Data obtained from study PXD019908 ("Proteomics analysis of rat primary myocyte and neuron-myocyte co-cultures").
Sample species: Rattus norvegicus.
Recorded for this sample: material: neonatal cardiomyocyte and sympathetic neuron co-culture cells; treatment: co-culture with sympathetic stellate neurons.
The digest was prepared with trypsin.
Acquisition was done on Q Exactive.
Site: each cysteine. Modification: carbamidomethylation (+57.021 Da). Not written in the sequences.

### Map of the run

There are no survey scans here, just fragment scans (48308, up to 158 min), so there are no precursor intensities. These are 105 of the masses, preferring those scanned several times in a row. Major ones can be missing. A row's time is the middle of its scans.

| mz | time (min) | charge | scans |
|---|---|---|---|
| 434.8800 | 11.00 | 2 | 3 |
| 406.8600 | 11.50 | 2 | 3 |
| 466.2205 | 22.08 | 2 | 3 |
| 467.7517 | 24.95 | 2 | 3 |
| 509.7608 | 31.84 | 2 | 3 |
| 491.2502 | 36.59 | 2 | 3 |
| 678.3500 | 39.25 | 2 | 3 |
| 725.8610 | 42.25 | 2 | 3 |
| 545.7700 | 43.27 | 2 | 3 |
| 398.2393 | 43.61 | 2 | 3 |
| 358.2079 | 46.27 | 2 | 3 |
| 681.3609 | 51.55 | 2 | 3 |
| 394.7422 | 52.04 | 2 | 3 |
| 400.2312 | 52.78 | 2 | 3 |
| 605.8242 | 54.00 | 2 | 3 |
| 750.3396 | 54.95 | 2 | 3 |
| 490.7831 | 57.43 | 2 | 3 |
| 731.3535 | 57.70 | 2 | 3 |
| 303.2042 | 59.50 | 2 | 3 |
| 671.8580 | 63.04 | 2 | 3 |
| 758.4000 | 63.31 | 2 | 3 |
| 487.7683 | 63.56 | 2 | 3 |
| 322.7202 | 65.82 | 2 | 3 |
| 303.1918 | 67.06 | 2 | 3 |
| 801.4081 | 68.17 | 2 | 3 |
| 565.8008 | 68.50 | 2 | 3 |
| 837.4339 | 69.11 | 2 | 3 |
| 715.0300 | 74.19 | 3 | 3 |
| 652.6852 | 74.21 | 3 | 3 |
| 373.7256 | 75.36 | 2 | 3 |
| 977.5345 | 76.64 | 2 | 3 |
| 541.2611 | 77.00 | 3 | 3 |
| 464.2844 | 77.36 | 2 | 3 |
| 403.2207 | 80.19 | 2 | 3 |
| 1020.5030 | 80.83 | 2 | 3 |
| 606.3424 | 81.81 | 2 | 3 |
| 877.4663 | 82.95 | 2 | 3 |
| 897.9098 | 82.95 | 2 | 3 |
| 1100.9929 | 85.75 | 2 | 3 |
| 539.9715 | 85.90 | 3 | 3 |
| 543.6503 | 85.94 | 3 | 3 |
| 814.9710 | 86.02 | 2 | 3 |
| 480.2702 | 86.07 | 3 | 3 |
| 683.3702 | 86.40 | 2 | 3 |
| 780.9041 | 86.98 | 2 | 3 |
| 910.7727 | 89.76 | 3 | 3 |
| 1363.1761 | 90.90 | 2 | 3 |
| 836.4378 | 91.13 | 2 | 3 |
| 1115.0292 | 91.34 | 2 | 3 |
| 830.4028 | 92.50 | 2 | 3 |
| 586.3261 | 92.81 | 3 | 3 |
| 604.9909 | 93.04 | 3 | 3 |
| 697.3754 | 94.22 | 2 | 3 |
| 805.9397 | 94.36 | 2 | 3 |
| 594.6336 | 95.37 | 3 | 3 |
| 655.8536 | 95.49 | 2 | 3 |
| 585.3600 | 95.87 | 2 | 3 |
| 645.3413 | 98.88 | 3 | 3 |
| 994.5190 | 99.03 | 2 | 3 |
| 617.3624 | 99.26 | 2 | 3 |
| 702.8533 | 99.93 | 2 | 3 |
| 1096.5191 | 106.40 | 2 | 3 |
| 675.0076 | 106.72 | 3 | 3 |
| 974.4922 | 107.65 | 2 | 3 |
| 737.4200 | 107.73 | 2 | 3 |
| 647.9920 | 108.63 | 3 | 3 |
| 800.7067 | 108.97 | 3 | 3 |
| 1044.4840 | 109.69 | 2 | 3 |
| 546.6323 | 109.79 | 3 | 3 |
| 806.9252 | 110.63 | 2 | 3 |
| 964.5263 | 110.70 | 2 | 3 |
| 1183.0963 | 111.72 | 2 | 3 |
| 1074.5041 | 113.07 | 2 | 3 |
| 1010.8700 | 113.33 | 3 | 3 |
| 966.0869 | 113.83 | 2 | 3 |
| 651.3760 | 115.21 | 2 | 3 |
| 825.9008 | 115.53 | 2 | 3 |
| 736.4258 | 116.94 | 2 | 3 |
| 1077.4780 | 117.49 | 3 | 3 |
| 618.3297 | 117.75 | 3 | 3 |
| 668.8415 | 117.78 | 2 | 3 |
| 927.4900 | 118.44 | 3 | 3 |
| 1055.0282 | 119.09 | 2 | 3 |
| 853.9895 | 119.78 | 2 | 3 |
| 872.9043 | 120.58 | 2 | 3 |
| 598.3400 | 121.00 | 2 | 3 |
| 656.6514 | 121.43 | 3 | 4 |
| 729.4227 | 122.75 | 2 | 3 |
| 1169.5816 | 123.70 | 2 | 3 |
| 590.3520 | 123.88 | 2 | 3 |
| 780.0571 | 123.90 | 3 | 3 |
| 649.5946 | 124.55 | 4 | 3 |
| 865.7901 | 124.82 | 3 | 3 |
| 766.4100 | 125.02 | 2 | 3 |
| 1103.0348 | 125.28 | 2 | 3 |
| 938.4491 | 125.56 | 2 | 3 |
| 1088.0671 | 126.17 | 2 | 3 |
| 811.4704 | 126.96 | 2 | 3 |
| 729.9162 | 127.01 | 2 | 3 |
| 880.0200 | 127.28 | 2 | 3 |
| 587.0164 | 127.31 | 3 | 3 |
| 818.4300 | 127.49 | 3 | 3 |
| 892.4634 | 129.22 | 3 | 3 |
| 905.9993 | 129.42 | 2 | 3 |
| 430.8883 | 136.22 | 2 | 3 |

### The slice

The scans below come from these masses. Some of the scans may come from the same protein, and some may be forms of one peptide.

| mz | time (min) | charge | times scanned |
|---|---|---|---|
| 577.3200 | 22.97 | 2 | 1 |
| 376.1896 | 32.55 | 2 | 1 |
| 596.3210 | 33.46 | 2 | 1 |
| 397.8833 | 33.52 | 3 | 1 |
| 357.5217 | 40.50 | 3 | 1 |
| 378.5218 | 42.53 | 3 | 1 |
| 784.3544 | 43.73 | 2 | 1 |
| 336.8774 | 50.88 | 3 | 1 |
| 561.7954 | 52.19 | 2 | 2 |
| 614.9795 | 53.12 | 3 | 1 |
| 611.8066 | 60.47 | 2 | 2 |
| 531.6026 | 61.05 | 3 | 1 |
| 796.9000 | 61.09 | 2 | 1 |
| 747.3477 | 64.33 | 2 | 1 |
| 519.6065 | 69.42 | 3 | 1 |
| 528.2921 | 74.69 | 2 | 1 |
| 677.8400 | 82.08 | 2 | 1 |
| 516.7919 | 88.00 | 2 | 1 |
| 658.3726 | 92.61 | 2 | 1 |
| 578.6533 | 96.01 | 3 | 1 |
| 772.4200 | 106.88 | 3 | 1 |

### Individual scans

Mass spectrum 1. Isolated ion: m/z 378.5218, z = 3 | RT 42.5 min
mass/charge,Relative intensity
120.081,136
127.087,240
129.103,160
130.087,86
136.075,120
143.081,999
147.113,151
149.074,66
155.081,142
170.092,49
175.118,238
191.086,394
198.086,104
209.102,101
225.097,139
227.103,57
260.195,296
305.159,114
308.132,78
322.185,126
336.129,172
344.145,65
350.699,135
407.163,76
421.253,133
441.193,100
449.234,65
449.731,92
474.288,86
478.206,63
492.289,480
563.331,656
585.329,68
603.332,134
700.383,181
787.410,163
Peak identities:
y1 +R 175.118
y2 +F 322.185
y3 +V 421.253
y4 +A 492.289
y5 +A 563.331
y6 +H 700.383
y6++ 350.699
y7 +S 787.410
y2-NH3 305.159
y8-H2O++ 449.234
y8-NH3++ 449.731
a2 191.086
internal AA 143.081
internal HA 209.102
internal SH 225.097
immonium F 120.081
Top hit: SMQSHAAVFR, probability 0.99
From: Succinate dehydrogenase [ubiquinone] flavoprotein subunit, mitochondrial (Sdha, Q920L2)

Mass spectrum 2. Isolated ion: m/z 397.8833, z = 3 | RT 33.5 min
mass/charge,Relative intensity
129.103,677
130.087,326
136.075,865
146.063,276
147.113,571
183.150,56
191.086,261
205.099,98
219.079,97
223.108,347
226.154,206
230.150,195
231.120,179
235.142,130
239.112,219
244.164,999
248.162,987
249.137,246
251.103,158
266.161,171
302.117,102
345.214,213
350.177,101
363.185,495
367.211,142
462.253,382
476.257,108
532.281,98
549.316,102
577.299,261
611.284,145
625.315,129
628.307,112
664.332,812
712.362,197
Peak identities:
y1 +K 147.113
y2 +T 248.162
y3 +D 363.185
y4 +V 462.253
y5 +Y 625.315
y6 +S 712.362
y9++ +HTL 532.281
b2 +KH 266.161
b3 +T 367.211
y1-H2O 129.103
y1-NH3 130.087
y2-H2O 230.150
b2-NH3 249.137
b3-NH3 350.177
b5-H2O 549.316
internal SY-CO 223.108
internal SY 251.103
immonium Y 136.075
Top hit: KHTLSYVDTK, probability 0.99
From: Succinate dehydrogenase [ubiquinone] flavoprotein subunit, mitochondrial (Sdha, Q920L2)

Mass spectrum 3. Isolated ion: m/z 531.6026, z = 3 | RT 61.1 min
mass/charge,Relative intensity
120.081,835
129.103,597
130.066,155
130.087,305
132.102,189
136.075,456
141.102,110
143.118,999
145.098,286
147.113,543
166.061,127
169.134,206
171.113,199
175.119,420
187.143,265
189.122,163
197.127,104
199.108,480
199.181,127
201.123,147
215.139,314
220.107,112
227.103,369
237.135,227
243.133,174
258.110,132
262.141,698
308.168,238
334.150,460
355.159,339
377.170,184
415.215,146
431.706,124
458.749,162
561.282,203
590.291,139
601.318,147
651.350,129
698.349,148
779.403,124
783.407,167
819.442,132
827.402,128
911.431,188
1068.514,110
Peak identities:
y1 +K 147.113
y2 +D 262.141
y3 +D 377.170
y5 +AI 561.282
y6 +H 698.349
y7 +E 827.402
y9 +LQ 1068.514
b2 +GL 171.113
y1-H2O 129.103
y1-NH3 130.087
y10-NH3++ 590.291
a2 143.118
internal PEQ 355.159
Top hit: GLPEQLQEHAIDDK, probability 0.99
From: a variant or close relative of Scaffold attachment factor B1 (Safb, O88453)

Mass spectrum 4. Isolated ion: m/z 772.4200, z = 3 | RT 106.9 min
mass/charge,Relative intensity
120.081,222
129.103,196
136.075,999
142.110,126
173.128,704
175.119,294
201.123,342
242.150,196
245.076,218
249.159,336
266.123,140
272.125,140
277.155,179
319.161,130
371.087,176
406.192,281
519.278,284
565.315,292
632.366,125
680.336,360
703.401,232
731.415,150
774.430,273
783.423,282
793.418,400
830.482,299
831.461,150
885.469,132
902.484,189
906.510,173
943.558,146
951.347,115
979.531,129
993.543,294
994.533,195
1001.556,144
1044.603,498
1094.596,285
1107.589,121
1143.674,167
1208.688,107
Peak identities:
y1 +R 175.119
y4 +QYV 565.315
y5 +D 680.336
y6 +L 793.418
y7 +L 906.510
y8 +S 993.543
y9 +T 1094.596
b2 +YL 277.155
b6 783.423
b8 +PV 979.531
b9 +Q 1107.589
a2 249.159
internal SL-CO 173.128
internal SL 201.123
internal LQ 242.150
internal QH 266.123
immonium Y 136.075
Top hit: YLLQHQPVQLTSLLDQYVR as its M+1 isotope, probability 0.98
From: Large ribosomal subunit protein uL10m (Mrpl10, P0C2C4)

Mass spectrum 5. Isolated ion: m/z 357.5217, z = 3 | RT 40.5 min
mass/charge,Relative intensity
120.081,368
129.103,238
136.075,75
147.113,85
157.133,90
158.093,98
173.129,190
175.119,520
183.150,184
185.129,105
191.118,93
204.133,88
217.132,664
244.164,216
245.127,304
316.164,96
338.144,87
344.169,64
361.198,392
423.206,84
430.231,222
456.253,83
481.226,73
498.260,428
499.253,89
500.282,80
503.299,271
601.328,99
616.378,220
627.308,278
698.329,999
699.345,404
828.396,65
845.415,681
Peak identities:
y1 +R 175.119
y2 +W 361.198
y3 +H 498.260
y4 +E 627.308
y5 +A 698.329
y6 +F 845.415
y6++ 423.206
y1-NH3 158.093
y2-NH3 344.169
y3-NH3 481.226
internal PF-CO 217.132
internal PF 245.127
internal PFA 316.164
internal AEH 338.144
immonium F 120.081
Top hit: KPFAEHWR, probability 0.99
From: Succinate dehydrogenase [ubiquinone] flavoprotein subunit, mitochondrial (Sdha, Q920L2)

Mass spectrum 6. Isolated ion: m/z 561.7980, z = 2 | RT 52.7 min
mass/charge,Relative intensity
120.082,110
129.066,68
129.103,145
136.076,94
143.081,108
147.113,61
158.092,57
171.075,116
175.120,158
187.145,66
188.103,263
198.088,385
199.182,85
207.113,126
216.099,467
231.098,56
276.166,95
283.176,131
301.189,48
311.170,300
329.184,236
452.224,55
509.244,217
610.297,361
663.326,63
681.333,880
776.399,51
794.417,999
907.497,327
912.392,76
Peak identities:
y1 +R 175.120
y4 +GYG 452.224
y5 +G 509.244
y6 +T 610.297
y7 +A 681.333
y8 +I 794.417
y9 +I 907.497
b2 +NT 216.099
b3 +I 329.184
y1-NH3 158.092
y7-H2O 663.326
y8-H2O 776.399
b2-H2O 198.088
b3-H2O 311.170
a2 188.103
a3 301.189
immonium Y 136.076
Top hit: NTIIATGGYGR, probability 0.99
From: Succinate dehydrogenase [ubiquinone] flavoprotein subunit, mitochondrial (Sdha, Q920L2)

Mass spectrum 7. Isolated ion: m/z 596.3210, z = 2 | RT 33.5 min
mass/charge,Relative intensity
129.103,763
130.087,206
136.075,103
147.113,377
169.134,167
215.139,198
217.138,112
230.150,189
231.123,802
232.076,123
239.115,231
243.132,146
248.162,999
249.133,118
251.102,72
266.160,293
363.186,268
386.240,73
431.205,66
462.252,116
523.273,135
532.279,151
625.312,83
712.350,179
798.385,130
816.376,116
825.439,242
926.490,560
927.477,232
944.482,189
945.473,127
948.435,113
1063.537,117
The same neutral mass as scan 2, in a different charge state and at about the same time. Shared peaks include that scan's b2, y1, y2, y3, y4, y5, y6 and y9++.
Peak identities:
y1 +K 147.113
y2 +T 248.162
y3 +D 363.186
y4 +V 462.252
y5 +Y 625.312
y6 +S 712.350
y7 +L 825.439
y8 +T 926.490
y9 +H 1063.537
y9++ 532.279
b2 +KH 266.160
b8 944.482
b9++ +T 523.273
y1-H2O 129.103
y1-NH3 130.087
y2-H2O 230.150
b2-NH3 249.133
internal TL 215.139
internal HT 239.115
internal SY 251.102
immonium Y 136.075
Top hit: KHTLSYVDTK, probability 0.99
From: Succinate dehydrogenase [ubiquinone] flavoprotein subunit, mitochondrial (Sdha, Q920L2)

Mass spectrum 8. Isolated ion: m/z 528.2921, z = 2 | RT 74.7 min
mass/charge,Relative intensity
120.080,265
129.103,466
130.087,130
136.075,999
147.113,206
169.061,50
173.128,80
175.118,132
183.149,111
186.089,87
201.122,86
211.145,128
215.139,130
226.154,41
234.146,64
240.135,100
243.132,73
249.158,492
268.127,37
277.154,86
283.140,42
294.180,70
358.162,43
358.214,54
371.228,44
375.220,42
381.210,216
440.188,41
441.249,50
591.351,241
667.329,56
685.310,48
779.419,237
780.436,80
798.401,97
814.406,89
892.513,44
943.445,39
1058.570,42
Peak identities:
y1 +K 147.113
y2 +S 234.146
y3 +F 381.210
y5 +PI 591.351
y7 +ST 779.419
y8 +L 892.513
b2 +YL 277.154
y1-H2O 129.103
y1-NH3 130.087
a2 249.158
internal LS-CO 173.128
internal PI-CO 183.149
internal LS 201.122
internal PI 211.145
internal PIF 358.214
immonium F 120.080
immonium Y 136.075
Top hit: YLSTPIFSK, probability 0.99
From: Glutathione S-transferase Mu 1 (Gstm1, P04905)

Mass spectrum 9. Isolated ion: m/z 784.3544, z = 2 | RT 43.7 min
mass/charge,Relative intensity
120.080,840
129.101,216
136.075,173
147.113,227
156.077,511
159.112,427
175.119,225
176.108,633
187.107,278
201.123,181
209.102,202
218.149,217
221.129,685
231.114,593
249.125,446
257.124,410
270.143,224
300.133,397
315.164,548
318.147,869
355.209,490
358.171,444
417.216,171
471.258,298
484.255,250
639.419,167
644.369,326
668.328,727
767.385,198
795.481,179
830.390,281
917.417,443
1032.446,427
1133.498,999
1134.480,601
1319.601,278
Peak identities:
y1 +K 147.113
y2 +A 218.149
y3 +H 355.209
y4 +E 484.255
y7 +SQM 830.390
y8 +S 917.417
y9 +D 1032.446
y10 +T 1133.498
y12 +SV 1319.601
b2 +FT 249.125
y1-H2O 129.101
y2-NH3 201.123
b2-H2O 231.114
b3-H2O 318.147
b4-H2O 417.216
a2 221.129
internal SV-CO 159.112
internal SV 187.107
internal HA 209.102
immonium F 120.080
Top hit: FTSVTDSSQMEHAK, probability 0.99
From: Nebulin-related anchoring protein (Nrap, D4A4K6)

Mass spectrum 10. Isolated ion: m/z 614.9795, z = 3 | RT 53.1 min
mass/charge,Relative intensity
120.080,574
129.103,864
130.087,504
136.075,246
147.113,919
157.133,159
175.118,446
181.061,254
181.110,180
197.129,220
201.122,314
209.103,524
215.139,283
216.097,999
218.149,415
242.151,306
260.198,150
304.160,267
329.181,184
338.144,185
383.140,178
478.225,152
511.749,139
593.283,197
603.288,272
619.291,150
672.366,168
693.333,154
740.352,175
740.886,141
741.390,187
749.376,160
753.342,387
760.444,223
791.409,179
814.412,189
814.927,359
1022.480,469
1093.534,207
Peak identities:
y1 +K 147.113
y2 +A 218.149
y7 760.444
y12++ 672.366
y13++ +H 740.886
y14++ +F 814.412
b2 +SQ 216.097
b8++ 478.225
b11++ +QPG 619.291
b13++ +FL 749.376
y1-H2O 129.103
y1-NH3 130.087
y2-NH3 201.122
y3-NH3 329.181
b13-H2O++ 740.352
internal LQ 242.151
immonium F 120.080
y13++ iso1 741.390
Top hit: SQFHSRPDQPGFLQAK, probability 0.99
From: Nebulin-related anchoring protein (Nrap, D4A4K6)

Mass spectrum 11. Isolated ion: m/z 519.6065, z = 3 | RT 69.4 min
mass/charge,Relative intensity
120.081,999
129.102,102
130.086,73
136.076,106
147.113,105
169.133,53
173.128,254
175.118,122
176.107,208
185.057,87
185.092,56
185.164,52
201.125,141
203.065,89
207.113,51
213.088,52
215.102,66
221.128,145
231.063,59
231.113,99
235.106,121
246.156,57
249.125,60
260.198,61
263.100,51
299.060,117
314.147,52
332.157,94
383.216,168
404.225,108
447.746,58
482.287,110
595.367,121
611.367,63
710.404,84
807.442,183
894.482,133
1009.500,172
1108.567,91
Peak identities:
y1 +R 175.118
y2 +A 246.156
y3 +H 383.216
y4 +V 482.287
y5 +L 595.367
y6 +D 710.404
y7 +P 807.442
y7++ 404.225
y8 +S 894.482
y8++ 447.746
y9 +D 1009.500
y10 +V 1108.567
b2 +FT 249.125
b2-H2O 231.113
b3-H2O 332.157
a2 221.128
internal TV-CO 173.128
internal DS-H2O 185.057
internal SP 185.092
internal TV 201.125
internal DS 203.065
internal PD 213.088
internal VD 215.102
immonium F 120.081
Top hit: FTTVVDSPDLVHAR, probability 0.99
From: Nebulin-related anchoring protein (Nrap, D4A4K6)

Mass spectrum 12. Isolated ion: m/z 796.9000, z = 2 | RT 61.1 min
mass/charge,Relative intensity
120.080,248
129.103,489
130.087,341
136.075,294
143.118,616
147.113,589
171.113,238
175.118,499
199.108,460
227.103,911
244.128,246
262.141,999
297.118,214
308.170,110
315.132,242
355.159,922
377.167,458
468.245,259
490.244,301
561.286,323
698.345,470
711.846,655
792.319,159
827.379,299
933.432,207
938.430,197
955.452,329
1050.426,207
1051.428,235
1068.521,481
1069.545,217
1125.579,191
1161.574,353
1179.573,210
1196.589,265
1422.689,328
The same neutral mass as scan 3, in a different charge state and at about the same time. The peaks in common include scan 3's b2, y1, y2, y3, y5, y6 and y9.
Peak identities:
y1 +K 147.113
y2 +D 262.141
y3 +D 377.167
y4 +I 490.244
y5 +A 561.286
y6 +H 698.345
y7 +E 827.379
y8 +Q 955.452
y9 +L 1068.521
y10 +Q 1196.589
y12 +PE 1422.689
y12++ 711.846
b2 +GL 171.113
y1-H2O 129.103
y1-NH3 130.087
y2-H2O 244.128
y8-NH3 938.430
y10-NH3 1179.573
a2 143.118
internal PE-CO 199.108
internal PE 227.103
internal PEQ 355.159
internal LPEQ 468.245
Top hit: GLPEQLQEHAIDDK, probability 0.99
From: a variant or close relative of Scaffold attachment factor B1 (Safb, O88453)

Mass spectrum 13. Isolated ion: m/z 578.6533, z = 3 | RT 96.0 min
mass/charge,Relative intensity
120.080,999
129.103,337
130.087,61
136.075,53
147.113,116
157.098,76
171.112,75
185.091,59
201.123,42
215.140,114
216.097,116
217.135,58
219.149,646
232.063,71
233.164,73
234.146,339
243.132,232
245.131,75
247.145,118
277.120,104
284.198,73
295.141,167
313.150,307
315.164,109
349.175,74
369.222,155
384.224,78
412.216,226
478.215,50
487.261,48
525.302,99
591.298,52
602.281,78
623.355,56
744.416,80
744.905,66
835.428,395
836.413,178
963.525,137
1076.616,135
Peak identities:
y1 +K 147.113
y2 +S 234.146
y3 +D 349.175
y4 +E 478.215
y5 +L 591.298
y7 +PF 835.428
y8 +K 963.525
y9 +L 1076.616
y13++ 744.416
b2 +VF 247.145
y1-H2O 129.103
y1-NH3 130.087
a2 219.149
internal SQ 216.097
internal FP-CO 217.135
internal FP 245.131
internal PSQ-H2O 295.141
internal PSQ 313.150
internal PFLE 487.261
immonium F 120.080
Top hit: VFPSQVLKPFLEDSK, probability 0.99
From: Large ribosomal subunit protein uL10m (Mrpl10, P0C2C4)

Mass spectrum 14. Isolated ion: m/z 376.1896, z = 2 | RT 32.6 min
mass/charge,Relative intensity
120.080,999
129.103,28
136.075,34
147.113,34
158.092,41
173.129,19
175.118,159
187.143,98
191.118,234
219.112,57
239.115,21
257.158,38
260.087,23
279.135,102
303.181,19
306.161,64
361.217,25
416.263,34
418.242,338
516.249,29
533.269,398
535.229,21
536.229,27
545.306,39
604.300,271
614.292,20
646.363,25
Peak identities:
y1 +R 175.118
y3 +SV 361.217
y4 +G 418.242
y5 +D 533.269
y6 +A 604.300
b2 +FA 219.112
y1-NH3 158.092
y2-NH3 257.158
a2 191.118
internal DGS 260.087
immonium F 120.080
Top hit: FADGSVR, probability 0.99
From: Succinate dehydrogenase [ubiquinone] flavoprotein subunit, mitochondrial (Sdha, Q920L2)

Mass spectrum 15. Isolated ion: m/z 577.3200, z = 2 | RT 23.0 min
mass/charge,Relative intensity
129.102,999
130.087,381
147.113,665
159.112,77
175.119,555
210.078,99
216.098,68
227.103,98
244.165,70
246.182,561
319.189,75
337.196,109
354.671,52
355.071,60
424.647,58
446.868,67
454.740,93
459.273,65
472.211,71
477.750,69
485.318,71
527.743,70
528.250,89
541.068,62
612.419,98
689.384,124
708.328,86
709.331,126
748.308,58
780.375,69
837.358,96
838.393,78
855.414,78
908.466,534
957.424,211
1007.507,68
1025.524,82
Peak identities:
y1 +K 147.113
y2 +V 246.182
y6 689.384
y8++ +HQ 477.750
y9 +A 1025.524
b3 +KAH 337.196
b8 908.466
b8++ 454.740
b9 +V 1007.507
y1-H2O 129.102
y1-NH3 130.087
b3-H2O 319.189
internal QS 216.098
Top hit: KAHQLQSDVK, probability 0.99
From: Nebulin-related anchoring protein (Nrap, D4A4K6)

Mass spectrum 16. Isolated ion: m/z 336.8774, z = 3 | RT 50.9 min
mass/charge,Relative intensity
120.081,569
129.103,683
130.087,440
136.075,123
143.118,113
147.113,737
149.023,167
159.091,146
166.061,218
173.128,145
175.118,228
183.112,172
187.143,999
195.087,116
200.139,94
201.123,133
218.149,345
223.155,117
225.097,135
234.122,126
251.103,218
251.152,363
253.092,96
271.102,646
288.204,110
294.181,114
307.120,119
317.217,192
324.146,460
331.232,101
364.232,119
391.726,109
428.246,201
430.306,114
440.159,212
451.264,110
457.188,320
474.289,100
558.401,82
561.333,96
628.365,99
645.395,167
Peak identities:
y1 +K 147.113
y2 +A 218.149
y3 +V 317.217
y6 +SLQ 645.395
y7++ +H 391.726
b3 +LLH 364.232
b4 +S 451.264
y1-H2O 129.103
y1-NH3 130.087
y2-H2O 200.139
y2-NH3 201.123
y4-NH3 428.246
y6-NH3 628.365
Top hit: LLHSLQVAK, probability 0.99
From: Nebulin-related anchoring protein (Nrap, D4A4K6)

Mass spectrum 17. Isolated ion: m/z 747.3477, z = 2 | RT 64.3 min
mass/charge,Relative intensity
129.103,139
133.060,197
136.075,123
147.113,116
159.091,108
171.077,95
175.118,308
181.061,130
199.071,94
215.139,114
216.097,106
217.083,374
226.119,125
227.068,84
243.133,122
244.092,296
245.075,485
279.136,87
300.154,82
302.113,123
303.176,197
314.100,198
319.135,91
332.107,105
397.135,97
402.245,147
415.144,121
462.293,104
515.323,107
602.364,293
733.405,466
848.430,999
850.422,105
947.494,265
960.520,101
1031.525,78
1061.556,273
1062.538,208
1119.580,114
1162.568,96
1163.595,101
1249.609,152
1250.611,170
Peak identities:
y1 +R 175.118
y2 +Q 303.176
y3 +V 402.245
y4 +L 515.323
y5 +S 602.364
y6 +M 733.405
y7 +D 848.430
y8 +V 947.494
y9 +N 1061.556
y10 +T 1162.568
y11 +S 1249.609
b2 +DE 245.075
b3 +S 332.107
b2-H2O 227.068
b3-H2O 314.100
b4-H2O 415.144
a2 217.083
internal TN 216.097
y11 iso1 1250.611
Top hit: DESTNVDMSLVQR, probability 0.99
From: Annexin (Anxa11, F7FLB7)

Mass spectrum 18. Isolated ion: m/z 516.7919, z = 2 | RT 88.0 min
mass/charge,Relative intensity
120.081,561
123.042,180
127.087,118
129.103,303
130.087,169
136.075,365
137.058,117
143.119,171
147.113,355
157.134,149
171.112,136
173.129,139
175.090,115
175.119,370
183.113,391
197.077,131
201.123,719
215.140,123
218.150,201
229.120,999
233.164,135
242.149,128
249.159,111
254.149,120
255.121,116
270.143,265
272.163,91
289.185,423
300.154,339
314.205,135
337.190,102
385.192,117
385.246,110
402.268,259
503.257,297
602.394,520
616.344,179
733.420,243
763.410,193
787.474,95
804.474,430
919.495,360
Peak identities:
y1 +K 147.113
y2 +A 218.150
y3 +A 289.185
y4 +L 402.268
y6 +SL 602.394
y7 +M 733.420
y8 +A 804.474
y9 +D 919.495
b2 +LD 229.120
b3 +A 300.154
y1-H2O 129.103
y1-NH3 130.087
y4-NH3 385.246
a2 201.123
a3 272.163
internal SLL 314.205
Top hit: LDAMSLLAAK, probability 0.99
From: Nebulin-related anchoring protein (Nrap, D4A4K6)

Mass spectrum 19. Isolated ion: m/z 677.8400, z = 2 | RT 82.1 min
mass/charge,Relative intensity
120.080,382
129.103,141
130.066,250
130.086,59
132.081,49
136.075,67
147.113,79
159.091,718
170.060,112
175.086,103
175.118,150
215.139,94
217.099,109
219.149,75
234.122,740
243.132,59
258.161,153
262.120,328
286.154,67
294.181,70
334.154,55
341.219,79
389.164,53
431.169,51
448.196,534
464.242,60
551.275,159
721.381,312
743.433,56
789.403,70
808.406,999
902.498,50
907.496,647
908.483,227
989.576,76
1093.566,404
Peak identities:
y1 +R 175.118
y4 +STT 464.242
y5 +S 551.275
y7 +GL 721.381
y8 +S 808.406
y9 +V 907.496
y10 +W 1093.566
b2 +NF 262.120
b3 +W 448.196
y2-H2O 258.161
b3-NH3 431.169
a2 234.122
internal WV 286.154
internal FW 334.154
immonium F 120.080
immonium W 159.091
Top hit: NFWVSGLSSTTR, probability 0.99
From: Scaffold attachment factor B1 (Safb, O88453)

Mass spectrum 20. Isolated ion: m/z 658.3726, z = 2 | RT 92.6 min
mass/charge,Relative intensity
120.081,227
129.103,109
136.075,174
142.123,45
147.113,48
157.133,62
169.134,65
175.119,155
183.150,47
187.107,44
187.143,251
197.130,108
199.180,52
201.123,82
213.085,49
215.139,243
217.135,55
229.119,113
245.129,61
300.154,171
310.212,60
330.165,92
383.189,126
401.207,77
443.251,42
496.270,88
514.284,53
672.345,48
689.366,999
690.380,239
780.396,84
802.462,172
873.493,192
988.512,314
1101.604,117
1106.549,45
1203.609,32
Peak identities:
y1 +R 175.119
y6 689.366
y7 +L 802.462
y8 +A 873.493
y9 +D 988.512
y10 +I 1101.604
b2 +LT 215.139
b4 +ID 443.251
b5 +A 514.284
y6-NH3 672.345
b2-H2O 197.130
b3-H2O 310.212
b5-H2O 496.270
a2 187.143
internal ID-CO 201.123
internal PF-CO 217.135
internal ID 229.119
internal PF 245.129
internal IDA 300.154
internal TID 330.165
immonium F 120.081
Top hit: LTIDALPFQAAR, probability 0.99
From: Nebulin-related anchoring protein (Nrap, D4A4K6)

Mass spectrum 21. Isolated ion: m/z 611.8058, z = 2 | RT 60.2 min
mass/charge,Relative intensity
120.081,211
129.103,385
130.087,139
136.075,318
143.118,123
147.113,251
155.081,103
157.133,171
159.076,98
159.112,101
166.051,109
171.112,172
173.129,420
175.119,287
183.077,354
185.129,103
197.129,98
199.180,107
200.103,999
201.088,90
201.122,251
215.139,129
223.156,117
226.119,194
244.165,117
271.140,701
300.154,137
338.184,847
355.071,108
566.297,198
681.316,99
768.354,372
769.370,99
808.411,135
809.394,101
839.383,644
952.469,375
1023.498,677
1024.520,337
Peak identities:
y1 +R 175.119
y2 +Y 338.184
y4 +LD 566.297
y5 +D 681.316
y6 +S 768.354
y7 +A 839.383
y8 +L 952.469
y9 +A 1023.498
b2 +AQ 200.103
b3 +A 271.140
b2-NH3 183.077
internal AL-CO 157.133
internal AS 159.076
internal AL 185.129
immonium Y 136.075
Top hit: AQALASDLDYR, probability 0.99
From: Nebulin-related anchoring protein (Nrap, D4A4K6)

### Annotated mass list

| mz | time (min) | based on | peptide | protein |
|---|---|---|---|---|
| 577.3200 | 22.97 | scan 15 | KAHQLQSDVK | Nrap |
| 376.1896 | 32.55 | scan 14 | FADGSVR | Sdha |
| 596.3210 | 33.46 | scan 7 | KHTLSYVDTK | Sdha |
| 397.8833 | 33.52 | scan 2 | KHTLSYVDTK | Sdha |
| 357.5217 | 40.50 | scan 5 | KPFAEHWR | Sdha |
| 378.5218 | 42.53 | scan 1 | SMQSHAAVFR | Sdha |
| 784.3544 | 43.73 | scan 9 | FTSVTDSSQMEHAK | Nrap |
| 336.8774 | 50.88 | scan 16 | LLHSLQVAK | Nrap |
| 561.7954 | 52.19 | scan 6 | NTIIATGGYGR | Sdha |
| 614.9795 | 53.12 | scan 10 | SQFHSRPDQPGFLQAK | Nrap |
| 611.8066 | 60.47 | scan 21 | AQALASDLDYR | Nrap |
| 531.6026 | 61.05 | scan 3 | GLPEQLQEHAIDDK | a variant or close relative of Safb |
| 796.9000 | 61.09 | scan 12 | GLPEQLQEHAIDDK | a variant or close relative of Safb |
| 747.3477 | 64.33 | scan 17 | DESTNVDMSLVQR | Anxa11 |
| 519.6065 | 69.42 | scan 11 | FTTVVDSPDLVHAR | Nrap |
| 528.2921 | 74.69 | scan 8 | YLSTPIFSK | Gstm1 |
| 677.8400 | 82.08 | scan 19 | NFWVSGLSSTTR | Safb |
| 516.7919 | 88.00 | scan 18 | LDAMSLLAAK | Nrap |
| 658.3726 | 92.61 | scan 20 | LTIDALPFQAAR | Nrap |
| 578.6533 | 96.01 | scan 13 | VFPSQVLKPFLEDSK | Mrpl10 |
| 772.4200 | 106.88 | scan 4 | YLLQHQPVQLTSLLDQYVR as its M+1 isotope | Mrpl10 |

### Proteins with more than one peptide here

- Scans 1, 2, 5, 6, 7 and 14: 5 peptides of Succinate dehydrogenase [ubiquinone] flavoprotein subunit, mitochondrial (Sdha, Q920L2). These scans cover residues 243-253, 493-499, 510-519 and 608-625 of its 656 residues.
- Scans 3, 12 and 19: 2 peptides of Scaffold attachment factor B1 (Safb, O88453) or of its close relatives.
- Scans 4 and 13: 2 peptides of Large ribosomal subunit protein uL10m (Mrpl10, P0C2C4). These scans cover residues 126-140 and 221-239 of its 263 residues.
- Scans 9, 10, 11, 15, 16, 18, 20 and 21: 8 peptides of Nebulin-related anchoring protein (Nrap, D4A4K6). These scans cover residues 561-570, 600-608, 641-651, 725-738, 1284-1295, 1454-1467, 1596-1611 and 1643-1652 of its 1728 residues.